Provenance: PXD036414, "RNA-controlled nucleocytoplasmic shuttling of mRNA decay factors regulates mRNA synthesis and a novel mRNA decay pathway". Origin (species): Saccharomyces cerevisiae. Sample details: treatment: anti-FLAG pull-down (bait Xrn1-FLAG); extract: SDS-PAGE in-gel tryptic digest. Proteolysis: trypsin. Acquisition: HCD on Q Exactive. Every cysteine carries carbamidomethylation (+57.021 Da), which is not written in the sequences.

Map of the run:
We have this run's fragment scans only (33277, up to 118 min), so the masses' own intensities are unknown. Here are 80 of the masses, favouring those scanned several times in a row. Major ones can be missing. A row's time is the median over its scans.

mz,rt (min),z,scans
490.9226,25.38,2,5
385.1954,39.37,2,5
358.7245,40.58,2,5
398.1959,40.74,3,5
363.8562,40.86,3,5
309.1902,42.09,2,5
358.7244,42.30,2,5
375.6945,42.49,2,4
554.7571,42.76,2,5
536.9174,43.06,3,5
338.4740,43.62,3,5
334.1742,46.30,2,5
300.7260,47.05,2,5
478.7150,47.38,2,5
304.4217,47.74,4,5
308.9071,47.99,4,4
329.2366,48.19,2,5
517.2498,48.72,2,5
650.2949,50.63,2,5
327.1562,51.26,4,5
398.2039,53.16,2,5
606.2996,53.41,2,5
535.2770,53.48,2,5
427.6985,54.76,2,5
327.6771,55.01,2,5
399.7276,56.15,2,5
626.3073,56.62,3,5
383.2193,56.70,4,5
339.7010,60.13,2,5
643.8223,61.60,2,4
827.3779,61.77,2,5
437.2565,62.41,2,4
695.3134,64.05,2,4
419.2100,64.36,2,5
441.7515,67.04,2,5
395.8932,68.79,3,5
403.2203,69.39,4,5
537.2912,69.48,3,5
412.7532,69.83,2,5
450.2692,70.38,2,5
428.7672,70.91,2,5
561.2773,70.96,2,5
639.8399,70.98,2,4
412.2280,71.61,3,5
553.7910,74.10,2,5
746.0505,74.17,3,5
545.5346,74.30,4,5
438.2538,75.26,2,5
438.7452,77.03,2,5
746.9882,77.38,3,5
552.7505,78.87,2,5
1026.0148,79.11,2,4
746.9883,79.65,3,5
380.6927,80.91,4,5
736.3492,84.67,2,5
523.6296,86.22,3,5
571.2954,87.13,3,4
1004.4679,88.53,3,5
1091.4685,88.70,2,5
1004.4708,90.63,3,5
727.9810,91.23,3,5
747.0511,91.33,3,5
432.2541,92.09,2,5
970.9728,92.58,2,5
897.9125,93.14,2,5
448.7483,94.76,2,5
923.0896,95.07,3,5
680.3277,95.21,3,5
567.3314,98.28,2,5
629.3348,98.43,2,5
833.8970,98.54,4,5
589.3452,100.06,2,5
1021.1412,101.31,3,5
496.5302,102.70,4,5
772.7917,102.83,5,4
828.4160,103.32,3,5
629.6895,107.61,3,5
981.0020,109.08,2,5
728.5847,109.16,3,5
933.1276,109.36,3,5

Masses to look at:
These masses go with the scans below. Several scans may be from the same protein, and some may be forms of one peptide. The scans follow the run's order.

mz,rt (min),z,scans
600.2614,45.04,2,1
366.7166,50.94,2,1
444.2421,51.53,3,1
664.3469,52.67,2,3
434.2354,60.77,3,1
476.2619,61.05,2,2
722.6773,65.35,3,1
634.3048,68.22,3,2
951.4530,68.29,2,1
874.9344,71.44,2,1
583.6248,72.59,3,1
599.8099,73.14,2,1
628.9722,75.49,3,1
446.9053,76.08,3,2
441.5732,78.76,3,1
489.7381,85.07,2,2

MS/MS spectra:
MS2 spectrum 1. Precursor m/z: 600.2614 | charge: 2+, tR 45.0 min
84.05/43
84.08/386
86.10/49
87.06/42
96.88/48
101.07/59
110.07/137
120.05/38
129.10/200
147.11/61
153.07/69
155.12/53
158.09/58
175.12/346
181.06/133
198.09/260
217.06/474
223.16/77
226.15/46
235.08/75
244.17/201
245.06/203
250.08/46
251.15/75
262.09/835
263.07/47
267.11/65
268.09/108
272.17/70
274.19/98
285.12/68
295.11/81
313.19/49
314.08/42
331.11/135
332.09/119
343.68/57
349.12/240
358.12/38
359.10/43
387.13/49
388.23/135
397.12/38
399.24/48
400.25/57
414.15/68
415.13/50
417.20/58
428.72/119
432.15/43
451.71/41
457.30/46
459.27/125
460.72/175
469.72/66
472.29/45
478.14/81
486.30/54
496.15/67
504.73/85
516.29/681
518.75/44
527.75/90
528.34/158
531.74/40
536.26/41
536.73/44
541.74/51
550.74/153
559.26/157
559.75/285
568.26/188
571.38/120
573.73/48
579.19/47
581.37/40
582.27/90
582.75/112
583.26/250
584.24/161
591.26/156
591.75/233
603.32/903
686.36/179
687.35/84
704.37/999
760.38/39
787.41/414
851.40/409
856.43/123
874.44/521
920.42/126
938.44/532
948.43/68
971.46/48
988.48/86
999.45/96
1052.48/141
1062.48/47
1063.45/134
Match: M[Oxidation]NSM[Oxidation]TSGANVR - 0.99
Source protein: Meiotic sister-chromatid recombination protein 3 (MSC3, Q05812)
Fragment assignments:
704.37	y7
603.32	y6
262.09	b2
516.29	y5
938.44	y9
874.44	y9-64
217.06	SM[Oxidation]-18 internal
787.41	y8-64
851.40	y8
175.12	y1
198.09	b2-64
349.12	b3
591.75	precursor-17^2
245.06	b2-17
568.26	precursor-64^2
686.36	y7-18
460.72	y9-18^2
591.26	precursor-18^2
1052.48	y10
331.11	b3-18
388.23	y3
920.42	y9-18
459.27	y4
332.09	b3-17
274.19	y2
988.48	y10-64
687.35	y7-17
478.14	b4-18
235.08	SM[Oxidation] internal
285.12	b3-64
496.15	b4
469.72	y9^2
417.20	y8-18^2
158.09	y1-17
343.68	y7-18^2
579.19	b5-18
432.15	b4-64
87.06	immonium N
120.05	a1

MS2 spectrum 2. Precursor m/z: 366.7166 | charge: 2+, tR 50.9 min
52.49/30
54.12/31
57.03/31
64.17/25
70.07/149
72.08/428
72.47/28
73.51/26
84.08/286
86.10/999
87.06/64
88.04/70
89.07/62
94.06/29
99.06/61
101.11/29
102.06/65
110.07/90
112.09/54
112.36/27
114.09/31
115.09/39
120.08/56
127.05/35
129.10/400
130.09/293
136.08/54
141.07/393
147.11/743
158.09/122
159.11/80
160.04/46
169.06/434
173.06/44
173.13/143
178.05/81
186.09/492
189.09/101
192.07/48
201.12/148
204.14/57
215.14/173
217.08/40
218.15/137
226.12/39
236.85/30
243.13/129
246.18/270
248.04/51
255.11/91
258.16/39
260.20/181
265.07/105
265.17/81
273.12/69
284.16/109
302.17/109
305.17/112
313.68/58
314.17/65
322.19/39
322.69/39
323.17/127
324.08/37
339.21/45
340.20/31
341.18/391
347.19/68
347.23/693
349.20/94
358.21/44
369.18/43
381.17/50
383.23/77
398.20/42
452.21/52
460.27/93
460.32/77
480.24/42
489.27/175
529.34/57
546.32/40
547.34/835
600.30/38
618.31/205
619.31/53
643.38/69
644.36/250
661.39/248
Match: ANSITVK - 0.99
Source protein: Meiotic sister-chromatid recombination protein 3 (MSC3, Q05812)
Fragment assignments:
86.10	immonium L/I
547.34	y5
147.11	y1
347.23	y3
186.09	b2
169.06	b2-17
72.08	immonium V
129.10	y1-18
130.09	y1-17
84.08	immonium K-17
246.18	y2
644.36	y6-17
661.39	y6
215.14	IT internal
201.12	SI internal
173.13	SI-28 internal
158.09	a2
284.16	SIT-18 internal
302.17	SIT internal
255.11	b3-18
265.17	y5-18^2
643.38	y6-18
273.12	b3
87.06	immonium N
529.34	y5-18
369.18	b4-17
322.19	y6-18^2
322.69	y6-17^2
101.11	immonium K

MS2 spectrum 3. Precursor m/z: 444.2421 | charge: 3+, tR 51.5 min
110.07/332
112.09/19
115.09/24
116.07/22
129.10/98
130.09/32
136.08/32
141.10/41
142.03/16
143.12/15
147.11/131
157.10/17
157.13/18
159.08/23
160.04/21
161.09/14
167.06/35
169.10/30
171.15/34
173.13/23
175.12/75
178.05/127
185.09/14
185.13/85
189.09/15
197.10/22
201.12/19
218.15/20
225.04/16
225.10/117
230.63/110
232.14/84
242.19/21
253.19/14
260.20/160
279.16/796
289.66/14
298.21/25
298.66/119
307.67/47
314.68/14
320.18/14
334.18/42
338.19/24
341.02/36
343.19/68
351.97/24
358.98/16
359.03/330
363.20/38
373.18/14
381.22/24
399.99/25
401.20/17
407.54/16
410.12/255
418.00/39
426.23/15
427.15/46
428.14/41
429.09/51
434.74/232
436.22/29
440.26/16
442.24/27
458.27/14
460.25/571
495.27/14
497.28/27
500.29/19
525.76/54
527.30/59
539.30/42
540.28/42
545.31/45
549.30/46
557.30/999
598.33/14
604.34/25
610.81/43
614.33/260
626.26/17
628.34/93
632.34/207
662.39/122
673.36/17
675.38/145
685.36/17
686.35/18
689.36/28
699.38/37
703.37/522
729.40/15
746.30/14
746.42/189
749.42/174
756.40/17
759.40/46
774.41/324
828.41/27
Match: RLSTSSAAPPTSR - 0.99
Source protein: Meiotic sister-chromatid recombination protein 3 (MSC3, Q05812)
Fragment assignments:
557.30	y5
279.16	y5^2
460.25	y4
703.37	b7
774.41	b8
614.33	b6-18
632.34	b6
746.42	a8
675.38	a7
230.63	y4^2
628.34	y6
175.12	y1
343.19	b7-18^2
527.30	b5-18
307.67	b6-18^2
545.31	b5
540.28	y5-17
539.30	y5-18
141.10	AP-28 internal
363.20	y3
699.38	y7
169.10	AP internal
442.24	y4-18
604.34	a6
173.13	LS-28 internal
159.08	SA internal
112.09	immonium R-17
201.12	LS internal
686.35	b7-17
756.40	b8-18
685.36	b7-18
440.26	b4-18
189.09	ST internal
161.09	ST-28 internal
458.27	b4
314.68	y6^2

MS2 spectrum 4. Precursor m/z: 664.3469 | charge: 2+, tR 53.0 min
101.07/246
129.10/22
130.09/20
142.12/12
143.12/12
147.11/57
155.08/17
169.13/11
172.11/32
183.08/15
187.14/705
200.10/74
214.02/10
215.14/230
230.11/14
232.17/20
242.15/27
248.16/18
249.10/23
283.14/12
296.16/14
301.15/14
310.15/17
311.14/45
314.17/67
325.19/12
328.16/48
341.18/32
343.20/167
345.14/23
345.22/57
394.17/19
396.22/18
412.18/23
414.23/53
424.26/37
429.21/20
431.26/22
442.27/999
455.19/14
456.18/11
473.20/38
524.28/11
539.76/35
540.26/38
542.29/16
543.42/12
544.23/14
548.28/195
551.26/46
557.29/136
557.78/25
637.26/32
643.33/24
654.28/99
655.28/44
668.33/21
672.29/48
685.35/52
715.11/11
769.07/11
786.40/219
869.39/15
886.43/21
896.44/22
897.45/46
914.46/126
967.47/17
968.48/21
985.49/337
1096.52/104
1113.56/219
Match: TIQAQTQDPPTK - 0.99
Source protein: Meiotic sister-chromatid recombination protein 3 (MSC3, Q05812)
Fragment assignments:
442.27	y4
187.14	a2
985.49	y9
101.07	immonium Q
215.14	b2
1113.56	y10
786.40	y7
548.28	y10-18^2
343.20	b3
557.29	y5
914.46	y8
1096.52	y10-17
200.10	QA internal
345.22	y3
147.11	y1
414.23	b4
685.35	y6
328.16	QAQ internal
473.20	QTQD internal
540.26	y5-17
424.26	y4-18
172.11	QA-28 internal
242.15	IQ internal
345.14	TQD internal
896.44	y8-18
129.10	y1-18
668.33	y6-17
886.43	b8
429.21	QAQT internal
130.09	y1-17
248.16	y2
396.22	b4-18
542.29	b5
869.39	b8-17
301.15	AQT internal
296.16	PPT internal
230.11	QT internal
325.19	b3-18
283.14	AQT-18 internal
524.28	b5-18

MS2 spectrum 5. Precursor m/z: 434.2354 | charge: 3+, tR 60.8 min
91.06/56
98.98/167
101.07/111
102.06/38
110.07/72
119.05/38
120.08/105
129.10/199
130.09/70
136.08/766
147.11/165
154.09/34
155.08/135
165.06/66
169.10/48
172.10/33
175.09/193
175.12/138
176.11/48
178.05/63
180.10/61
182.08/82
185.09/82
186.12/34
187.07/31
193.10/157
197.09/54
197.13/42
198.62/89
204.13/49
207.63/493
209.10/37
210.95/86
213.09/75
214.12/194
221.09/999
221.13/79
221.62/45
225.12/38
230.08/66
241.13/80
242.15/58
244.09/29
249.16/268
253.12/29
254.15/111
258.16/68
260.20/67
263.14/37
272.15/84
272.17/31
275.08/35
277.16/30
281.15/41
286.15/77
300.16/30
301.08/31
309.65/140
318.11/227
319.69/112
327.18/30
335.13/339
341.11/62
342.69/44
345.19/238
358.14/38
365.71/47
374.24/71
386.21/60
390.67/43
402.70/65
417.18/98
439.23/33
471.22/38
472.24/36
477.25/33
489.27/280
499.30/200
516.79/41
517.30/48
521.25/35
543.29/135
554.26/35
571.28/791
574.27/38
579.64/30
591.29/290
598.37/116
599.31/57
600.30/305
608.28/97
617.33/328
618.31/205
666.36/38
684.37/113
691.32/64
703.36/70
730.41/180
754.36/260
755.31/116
Match: TRSPELQDNLK - 0.99
Source protein: Meiotic sister-chromatid recombination protein 3 (MSC3, Q05812)
Fragment assignments:
571.28	b5
617.33	y5
600.30	y5-17
489.27	y4
345.19	b3
129.10	y1-18
730.41	y6
147.11	y1
543.29	a5
684.37	b6
101.07	immonium Q
241.13	b2-17
286.15	b5^2
374.24	y3
130.09	y1-17
258.16	b2
260.20	y2
599.31	y5-18
365.71	y6^2
221.62	b4^2
342.69	b6^2
102.06	immonium E
358.14	QDN internal
666.36	b6-18
471.22	LQDN internal
472.24	y4-17
554.26	b5-17
521.25	b9^2
300.16	y5-18^2
327.18	b3-18

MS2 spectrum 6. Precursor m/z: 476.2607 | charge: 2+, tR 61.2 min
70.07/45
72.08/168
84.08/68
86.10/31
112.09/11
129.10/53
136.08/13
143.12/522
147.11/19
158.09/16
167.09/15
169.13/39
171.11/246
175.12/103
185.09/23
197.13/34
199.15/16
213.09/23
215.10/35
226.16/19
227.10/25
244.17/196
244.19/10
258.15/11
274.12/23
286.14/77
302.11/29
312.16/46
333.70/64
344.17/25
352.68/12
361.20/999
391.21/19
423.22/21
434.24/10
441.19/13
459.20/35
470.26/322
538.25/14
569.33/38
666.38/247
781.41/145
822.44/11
Match: AVDPVPEPK - 0.99
Source protein: Meiotic sister-chromatid recombination protein 3 (MSC3, Q05812)
Fragment assignments:
143.12	a2
470.26	y4
666.38	y6
171.11	b2
244.17	y2
72.08	immonium V
781.41	y7
286.14	b3
84.08	immonium K-17
333.70	y6^2
129.10	y1-18
312.16	VDP internal
70.07	immonium P
169.13	PV-28 internal
569.33	y5
215.10	VD internal
197.13	PV internal
227.10	PE internal
213.09	DP internal
185.09	DP-28 internal
423.22	PVPE internal
391.21	y7^2
147.11	y1
226.16	y2-18
258.15	a3

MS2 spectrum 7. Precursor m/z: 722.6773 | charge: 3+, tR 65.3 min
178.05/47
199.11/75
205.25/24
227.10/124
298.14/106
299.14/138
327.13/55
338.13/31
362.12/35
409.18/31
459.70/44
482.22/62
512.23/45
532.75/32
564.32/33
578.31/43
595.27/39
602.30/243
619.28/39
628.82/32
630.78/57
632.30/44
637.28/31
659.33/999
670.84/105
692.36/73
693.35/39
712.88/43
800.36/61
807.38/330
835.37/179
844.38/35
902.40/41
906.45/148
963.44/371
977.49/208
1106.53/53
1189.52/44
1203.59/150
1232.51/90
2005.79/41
Match: YYNSHGIQPEAVDNSTTAAK - 0.90
Source protein: Meiotic sister-chromatid recombination protein 3 (MSC3, Q05812)
Fragment assignments:
963.44	b8
807.38	y8
602.30	y12^2
977.49	y10
835.37	b7
1203.59	y12
906.45	y9
299.14	a2
227.10	PE internal
298.14	PEA internal
199.11	PE-28 internal
692.36	y7
482.22	b8^2
630.78	b11^2
327.13	b2
1106.53	y11
512.23	PEAVD internal
1189.52	b10
578.31	y6
595.27	b10^2

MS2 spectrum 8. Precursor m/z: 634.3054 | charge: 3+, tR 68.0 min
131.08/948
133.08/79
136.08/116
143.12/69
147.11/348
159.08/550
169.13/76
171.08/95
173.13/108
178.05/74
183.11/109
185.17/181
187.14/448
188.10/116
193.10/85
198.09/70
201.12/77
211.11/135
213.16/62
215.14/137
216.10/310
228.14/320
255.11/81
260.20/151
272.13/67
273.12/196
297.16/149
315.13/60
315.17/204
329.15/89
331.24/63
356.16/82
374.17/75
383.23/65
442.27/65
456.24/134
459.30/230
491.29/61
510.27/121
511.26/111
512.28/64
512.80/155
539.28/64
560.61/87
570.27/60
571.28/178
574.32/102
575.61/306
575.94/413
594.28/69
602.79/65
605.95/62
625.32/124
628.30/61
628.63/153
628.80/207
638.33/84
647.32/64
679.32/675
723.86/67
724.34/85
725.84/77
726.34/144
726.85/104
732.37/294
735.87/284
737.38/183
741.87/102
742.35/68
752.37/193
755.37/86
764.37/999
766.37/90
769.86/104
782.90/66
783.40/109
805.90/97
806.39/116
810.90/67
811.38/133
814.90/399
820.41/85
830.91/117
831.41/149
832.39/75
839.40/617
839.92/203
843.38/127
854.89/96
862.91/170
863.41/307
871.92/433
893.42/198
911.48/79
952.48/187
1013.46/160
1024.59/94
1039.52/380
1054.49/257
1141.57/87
Match: SANTGLTDKEM[Oxidation]YDQALK - 0.99
Source protein: Meiotic sister-chromatid recombination protein 3 (MSC3, Q05812)
Fragment assignments:
764.37	y13^2
131.08	a2
679.32	y11^2
159.08	b2
187.14	LT-28 internal
871.92	y15^2
814.90	y14^2
147.11	y1
216.10	NT internal
863.41	y15-17^2
732.37	y13-64^2
735.87	y12^2
459.30	y4
628.80	y10^2
839.92	y15-64^2
273.12	b3
737.38	y6
571.28	y9^2
862.91	y15-18^2
1013.46	y8
628.63	precursor-17^3
260.20	y2
215.14	LT internal
188.10	NT-28 internal
136.08	immonium Y
806.39	y14-17^2
783.40	y14-64^2 iso1
726.85	y12-18^2
574.32	y5
805.90	y14-18^2
1141.57	y9
755.37	y13-18^2
356.16	b4-18
255.11	b3-18
374.17	b4
198.09	NT-18 internal
742.35	b8-18
782.90	y14-64^2
442.27	y4-17
539.28	y9-64^2
647.32	y11-64^2
331.24	y3
628.30	precursor-18^3
315.13	DQA internal

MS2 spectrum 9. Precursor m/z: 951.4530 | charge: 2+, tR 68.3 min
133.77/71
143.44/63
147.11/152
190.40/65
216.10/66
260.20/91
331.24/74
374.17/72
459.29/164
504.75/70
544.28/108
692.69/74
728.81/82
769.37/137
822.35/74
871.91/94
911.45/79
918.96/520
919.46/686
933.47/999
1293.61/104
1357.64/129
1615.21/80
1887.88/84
Match: SANTGLTDKEM[Oxidation]YDQALK via the M+1 peak - 0.90
Source protein: Meiotic sister-chromatid recombination protein 3 (MSC3, Q05812)
Fragment assignments:
919.46	precursor-64^2 iso1
918.96	precursor-64^2
459.29	y4
147.11	y1
1357.64	y11
544.28	b6
871.91	y15^2
260.20	y2
331.24	y3
374.17	b4

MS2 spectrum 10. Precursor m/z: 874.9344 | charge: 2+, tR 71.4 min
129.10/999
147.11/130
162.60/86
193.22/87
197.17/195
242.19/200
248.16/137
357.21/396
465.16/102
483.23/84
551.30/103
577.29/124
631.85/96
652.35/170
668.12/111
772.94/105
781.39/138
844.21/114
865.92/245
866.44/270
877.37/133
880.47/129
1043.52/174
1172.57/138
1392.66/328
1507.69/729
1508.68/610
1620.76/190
Match: KIN[Deamidated]GYEYVETTTTTK - 0.99
Source protein: Meiotic sister-chromatid recombination protein 3 (MSC3, Q05812)
Fragment assignments:
129.10	y1-18
1507.69	y13
357.21	b3
1392.66	y12
865.92	precursor-18^2
242.19	b2
1620.76	y14
1043.52	y9
652.35	y6
1172.57	y10
781.39	y7
248.16	y2
147.11	y1
880.47	y8
551.30	y5
465.16	N[Deamidated]GYE internal

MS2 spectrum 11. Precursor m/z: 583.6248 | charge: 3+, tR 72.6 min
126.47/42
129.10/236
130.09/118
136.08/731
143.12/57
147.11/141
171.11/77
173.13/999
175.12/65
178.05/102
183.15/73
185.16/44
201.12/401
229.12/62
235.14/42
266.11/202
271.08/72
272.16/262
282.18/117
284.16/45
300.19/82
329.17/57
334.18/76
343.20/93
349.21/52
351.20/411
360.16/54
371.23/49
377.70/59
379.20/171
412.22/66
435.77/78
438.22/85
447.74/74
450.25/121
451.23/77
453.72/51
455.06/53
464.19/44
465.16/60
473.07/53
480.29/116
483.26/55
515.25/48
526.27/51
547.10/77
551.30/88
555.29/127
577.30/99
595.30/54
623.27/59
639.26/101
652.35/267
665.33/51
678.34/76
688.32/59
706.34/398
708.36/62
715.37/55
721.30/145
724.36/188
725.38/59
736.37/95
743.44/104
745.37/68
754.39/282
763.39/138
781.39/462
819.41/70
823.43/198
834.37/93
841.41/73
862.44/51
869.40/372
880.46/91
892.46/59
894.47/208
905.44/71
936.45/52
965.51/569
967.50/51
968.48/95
Same neutral mass as scan 10, at another charge. The peaks in common include that scan's y1, y5, y6, y7 and y8.
Match: KIN[Deamidated]GYEYVETTTTTK - 0.95
Source protein: Meiotic sister-chromatid recombination protein 3 (MSC3, Q05812)
Fragment assignments:
136.08	immonium Y
781.39	y7
706.34	b6
869.40	b7
652.35	y6
129.10	y1-18
147.11	y1
763.39	y7-18
450.25	y4
130.09	y1-17
577.30	b5
968.48	b8
880.46	y8
551.30	y5
678.34	a6
841.41	a7
465.16	N[Deamidated]GYE internal
688.32	b6-18
349.21	y3
862.44	y8-18

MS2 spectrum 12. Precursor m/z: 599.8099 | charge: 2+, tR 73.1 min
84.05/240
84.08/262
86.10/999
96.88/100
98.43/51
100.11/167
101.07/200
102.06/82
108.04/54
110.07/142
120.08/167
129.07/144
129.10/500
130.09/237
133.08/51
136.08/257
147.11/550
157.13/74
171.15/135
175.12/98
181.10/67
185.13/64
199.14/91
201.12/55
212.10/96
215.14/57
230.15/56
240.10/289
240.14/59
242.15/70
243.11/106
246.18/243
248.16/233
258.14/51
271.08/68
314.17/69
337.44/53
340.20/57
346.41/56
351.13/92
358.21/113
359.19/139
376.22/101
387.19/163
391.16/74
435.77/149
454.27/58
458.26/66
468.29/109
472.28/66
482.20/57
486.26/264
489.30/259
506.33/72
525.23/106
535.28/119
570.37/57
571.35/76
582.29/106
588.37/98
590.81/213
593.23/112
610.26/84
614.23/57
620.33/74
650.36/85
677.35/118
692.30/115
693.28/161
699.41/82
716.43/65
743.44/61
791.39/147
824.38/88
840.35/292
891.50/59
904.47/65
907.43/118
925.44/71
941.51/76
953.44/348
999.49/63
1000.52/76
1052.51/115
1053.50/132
Match: EYREDFIVK - 0.95
Source protein: Elongator complex protein 3 (ELP3, Q02908)
Fragment assignments:
86.10	immonium L/I
147.11	y1
129.10	y1-18
953.44	b7
840.35	b6
84.08	immonium K-17
489.30	y4-17
136.08	immonium Y
246.18	y2
84.05	immonium E-18
130.09	y1-17
590.81	precursor-18^2
120.08	immonium F
693.28	b5
535.28	y8^2
1052.51	b8
102.06	a1
506.33	y4
925.44	a7

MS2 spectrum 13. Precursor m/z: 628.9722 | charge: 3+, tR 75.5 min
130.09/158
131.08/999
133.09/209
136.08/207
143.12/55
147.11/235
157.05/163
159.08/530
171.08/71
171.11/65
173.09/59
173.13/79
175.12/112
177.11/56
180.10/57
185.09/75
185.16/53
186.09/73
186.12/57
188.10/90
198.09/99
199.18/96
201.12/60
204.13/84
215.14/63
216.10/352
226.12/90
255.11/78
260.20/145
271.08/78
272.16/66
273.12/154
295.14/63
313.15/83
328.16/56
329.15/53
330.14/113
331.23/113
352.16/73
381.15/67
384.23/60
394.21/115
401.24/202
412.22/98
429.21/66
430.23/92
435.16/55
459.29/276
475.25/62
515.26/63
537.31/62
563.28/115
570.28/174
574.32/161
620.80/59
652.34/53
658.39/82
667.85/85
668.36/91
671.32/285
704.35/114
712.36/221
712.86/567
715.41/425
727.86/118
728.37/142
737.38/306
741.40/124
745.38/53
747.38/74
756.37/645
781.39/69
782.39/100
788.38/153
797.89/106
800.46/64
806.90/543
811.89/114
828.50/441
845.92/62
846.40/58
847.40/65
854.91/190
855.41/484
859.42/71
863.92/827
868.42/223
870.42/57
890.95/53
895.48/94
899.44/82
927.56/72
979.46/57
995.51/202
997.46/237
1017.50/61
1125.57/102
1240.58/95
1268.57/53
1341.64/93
Compared with scan 8, this peptide measures about 16.00 Da lighter. Recurring here: that scan's b2, b3, y1, y2, y3, y4, y5 and y6. Moved by the same mass, divided by the ion's charge: that scan's y8 to 997.46, y9 to 1125.57, y9^2 to 563.28, y10^2 to 620.80, y11^2 to 671.32.
Match: SANTGLTDKEMYDQALK - 0.99
Source protein: Meiotic sister-chromatid recombination protein 3 (MSC3, Q05812)
Fragment assignments:
131.08	a2
863.92	y15^2
756.37	y13^2
806.90	y14^2
159.08	b2
855.41	y15-17^2
216.10	NT internal
737.38	y6
671.32	y11^2
459.29	y4
997.46	y8
147.11	y1
868.42	y7
136.08	immonium Y
854.91	y15-18^2
574.32	y5
130.09	y1-17
273.12	b3
260.20	y2
728.37	y12^2 iso1
727.86	y12^2
563.28	y9^2
331.23	y3
797.89	y14-18^2
1125.57	y9
198.09	NT-18 internal
1240.58	y10
1341.64	y11
188.10	NT-28 internal
899.44	y16^2
255.11	b3-18
747.38	y13-18^2
186.09	AN internal
272.16	TGL internal
171.11	GL internal
215.14	LT internal
1017.50	b10
620.80	y10^2
979.46	y8-18
143.12	GL-28 internal

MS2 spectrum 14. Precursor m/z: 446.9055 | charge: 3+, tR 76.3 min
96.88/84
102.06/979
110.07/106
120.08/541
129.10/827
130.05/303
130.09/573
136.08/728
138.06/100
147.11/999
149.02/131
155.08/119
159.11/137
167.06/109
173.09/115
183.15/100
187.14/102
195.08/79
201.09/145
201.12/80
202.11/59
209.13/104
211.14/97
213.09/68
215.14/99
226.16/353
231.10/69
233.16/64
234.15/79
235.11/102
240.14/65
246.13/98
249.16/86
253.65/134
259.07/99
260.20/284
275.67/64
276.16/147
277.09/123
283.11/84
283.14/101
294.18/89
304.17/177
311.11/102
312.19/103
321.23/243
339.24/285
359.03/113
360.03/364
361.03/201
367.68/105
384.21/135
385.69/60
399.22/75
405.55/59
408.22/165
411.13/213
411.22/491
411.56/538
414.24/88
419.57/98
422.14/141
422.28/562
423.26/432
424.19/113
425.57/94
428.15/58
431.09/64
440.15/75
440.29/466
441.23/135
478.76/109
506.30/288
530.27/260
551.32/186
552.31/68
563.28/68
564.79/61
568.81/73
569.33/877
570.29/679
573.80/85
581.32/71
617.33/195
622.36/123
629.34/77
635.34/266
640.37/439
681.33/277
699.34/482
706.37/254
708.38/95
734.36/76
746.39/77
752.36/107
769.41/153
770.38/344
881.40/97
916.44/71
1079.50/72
Match: KPLTEAEM[Oxidation]YLK - 0.99
Source protein: Meiotic sister-chromatid recombination protein 3 (MSC3, Q05812)
Fragment assignments:
147.11	y1
102.06	immonium E
569.33	b5
129.10	y1-18
136.08	immonium Y
570.29	y4
130.09	y1-17
422.28	b4-18
699.34	y5
440.29	b4
640.37	b6
423.26	y3
226.16	b2
770.38	y6
506.30	y4-64
339.24	b3
260.20	y2
681.33	y5-18
635.34	y5-64
706.37	y6-64
321.23	b3-18
551.32	b5-18
769.41	b7
276.16	b5-18^2
201.09	EA internal
441.23	precursor-17^3
277.09	EM[Oxidation] internal
622.36	b6-18
173.09	EA-28 internal
424.19	M[Oxidation]YL internal
752.36	y6-18
209.13	b2-17
312.19	PLT internal
311.11	M[Oxidation]Y internal
187.14	LT-28 internal
183.15	PL-28 internal
259.07	EM[Oxidation]-18 internal
215.14	LT internal
211.14	PL internal
881.40	y7-18
294.18	PLT-18 internal
283.11	M[Oxidation]Y-28 internal
916.44	b8
231.10	TE internal
213.09	TE-18 internal
552.31	b5-17
385.69	y6^2

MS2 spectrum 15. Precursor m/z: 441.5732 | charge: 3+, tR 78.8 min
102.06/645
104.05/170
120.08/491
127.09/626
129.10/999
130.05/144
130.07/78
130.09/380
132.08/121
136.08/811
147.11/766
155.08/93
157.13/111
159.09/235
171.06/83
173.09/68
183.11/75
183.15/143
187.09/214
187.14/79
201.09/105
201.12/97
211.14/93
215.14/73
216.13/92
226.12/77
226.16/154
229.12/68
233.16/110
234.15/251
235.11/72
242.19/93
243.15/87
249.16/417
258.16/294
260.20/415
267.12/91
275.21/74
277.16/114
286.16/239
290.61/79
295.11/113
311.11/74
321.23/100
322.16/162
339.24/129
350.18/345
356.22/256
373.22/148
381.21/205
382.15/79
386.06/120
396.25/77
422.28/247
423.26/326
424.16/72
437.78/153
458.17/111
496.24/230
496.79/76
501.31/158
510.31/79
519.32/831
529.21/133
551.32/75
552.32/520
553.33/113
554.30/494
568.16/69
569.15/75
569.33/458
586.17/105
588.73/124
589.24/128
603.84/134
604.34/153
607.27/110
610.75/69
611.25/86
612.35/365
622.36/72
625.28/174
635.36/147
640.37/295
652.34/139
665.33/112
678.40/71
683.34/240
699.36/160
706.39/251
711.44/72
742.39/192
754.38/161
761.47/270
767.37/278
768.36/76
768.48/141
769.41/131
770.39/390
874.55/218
Compared with scan 14, the neutral mass is about 16.00 Da lighter. The peaks in common include scan 14's b2, b3, b5, b6, b7, y1, y2 and y3. Moved by the same mass: that scan's y4 to 554.30, y5 to 683.34, y6 to 754.38.
Match: KPLTEAEMYLK - 0.99
Source protein: Meiotic sister-chromatid recombination protein 3 (MSC3, Q05812)
Fragment assignments:
129.10	y1-18
136.08	immonium Y
147.11	y1
102.06	immonium E
554.30	y4
569.33	b5
260.20	y2
130.09	y1-17
423.26	y3
640.37	b6
422.28	b4-18
683.34	y5
104.05	immonium M
754.38	y6
226.16	b2
769.41	b7
339.24	b3
665.33	y5-18
321.23	b3-18
242.19	y2-18
551.32	b5-18
622.36	b6-18
424.16	EMY internal

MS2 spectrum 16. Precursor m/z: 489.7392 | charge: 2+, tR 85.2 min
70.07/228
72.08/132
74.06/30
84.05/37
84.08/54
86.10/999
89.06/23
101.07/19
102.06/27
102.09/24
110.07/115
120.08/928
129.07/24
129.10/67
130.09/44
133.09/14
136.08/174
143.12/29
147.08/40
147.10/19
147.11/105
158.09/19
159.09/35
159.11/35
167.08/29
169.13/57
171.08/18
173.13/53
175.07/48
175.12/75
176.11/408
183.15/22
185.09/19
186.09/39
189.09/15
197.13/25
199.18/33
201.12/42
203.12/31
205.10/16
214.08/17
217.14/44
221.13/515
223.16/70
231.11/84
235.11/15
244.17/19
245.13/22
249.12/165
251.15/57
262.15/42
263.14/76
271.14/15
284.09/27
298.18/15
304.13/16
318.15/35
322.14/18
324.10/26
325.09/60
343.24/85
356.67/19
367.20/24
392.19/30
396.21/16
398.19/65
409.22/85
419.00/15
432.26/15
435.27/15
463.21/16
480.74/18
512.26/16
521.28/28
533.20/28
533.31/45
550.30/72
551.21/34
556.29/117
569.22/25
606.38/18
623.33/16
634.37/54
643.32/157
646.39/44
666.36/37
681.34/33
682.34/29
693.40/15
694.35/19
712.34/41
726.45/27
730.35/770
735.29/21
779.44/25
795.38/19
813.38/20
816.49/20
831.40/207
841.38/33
Match: FTSSFFSR - 0.99
Source protein: Meiotic sister-chromatid recombination protein 3 (MSC3, Q05812)
Fragment assignments:
120.08	immonium F
730.35	y6
221.13	a2
831.40	y7
249.12	b2
643.32	y5
556.29	y4
409.22	y3
231.11	b2-18
175.12	y1
175.07	SS internal
262.15	y2
712.34	y6-18
147.08	SS-28 internal
318.15	b3-18
392.19	y3-17
74.06	immonium T
245.13	y2-17
813.38	y7-18
158.09	y1-17
356.67	y6-18^2
322.14	SSF internal
171.08	TS-18 internal
480.74	precursor-18^2
304.13	SSF-18 internal
189.09	TS internal
235.11	SF internal

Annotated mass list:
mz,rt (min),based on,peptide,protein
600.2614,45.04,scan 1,M[Oxidation]NSM[Oxidation]TSGANVR,MSC3
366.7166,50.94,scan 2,ANSITVK,MSC3
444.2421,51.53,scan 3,RLSTSSAAPPTSR,MSC3
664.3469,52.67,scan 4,TIQAQTQDPPTK,MSC3
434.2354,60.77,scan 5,TRSPELQDNLK,MSC3
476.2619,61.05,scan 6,AVDPVPEPK,MSC3
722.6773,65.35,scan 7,YYNSHGIQPEAVDNSTTAAK,MSC3
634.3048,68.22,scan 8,SANTGLTDKEM[Oxidation]YDQALK,MSC3
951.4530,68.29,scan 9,SANTGLTDKEM[Oxidation]YDQALK via the M+1 peak,MSC3
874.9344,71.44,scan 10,KIN[Deamidated]GYEYVETTTTTK,MSC3
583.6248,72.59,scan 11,KIN[Deamidated]GYEYVETTTTTK,MSC3
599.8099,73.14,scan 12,EYREDFIVK,ELP3
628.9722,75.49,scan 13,SANTGLTDKEMYDQALK,MSC3
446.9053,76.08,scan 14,KPLTEAEM[Oxidation]YLK,MSC3
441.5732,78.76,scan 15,KPLTEAEMYLK,MSC3
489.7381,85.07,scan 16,FTSSFFSR,MSC3

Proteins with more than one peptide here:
- Scans 1, 2, 3, 4, 5, 6, 7, 8, 9, 10, 11, 13, 14, 15 and 16: 11 peptides of Meiotic sister-chromatid recombination protein 3 (MSC3, Q05812). These scans cover residues 78-90, 125-135, 153-159, 180-194, 337-347, 411-418, 441-466, 472-491, 646-656 and 700-711 of its 728 residues.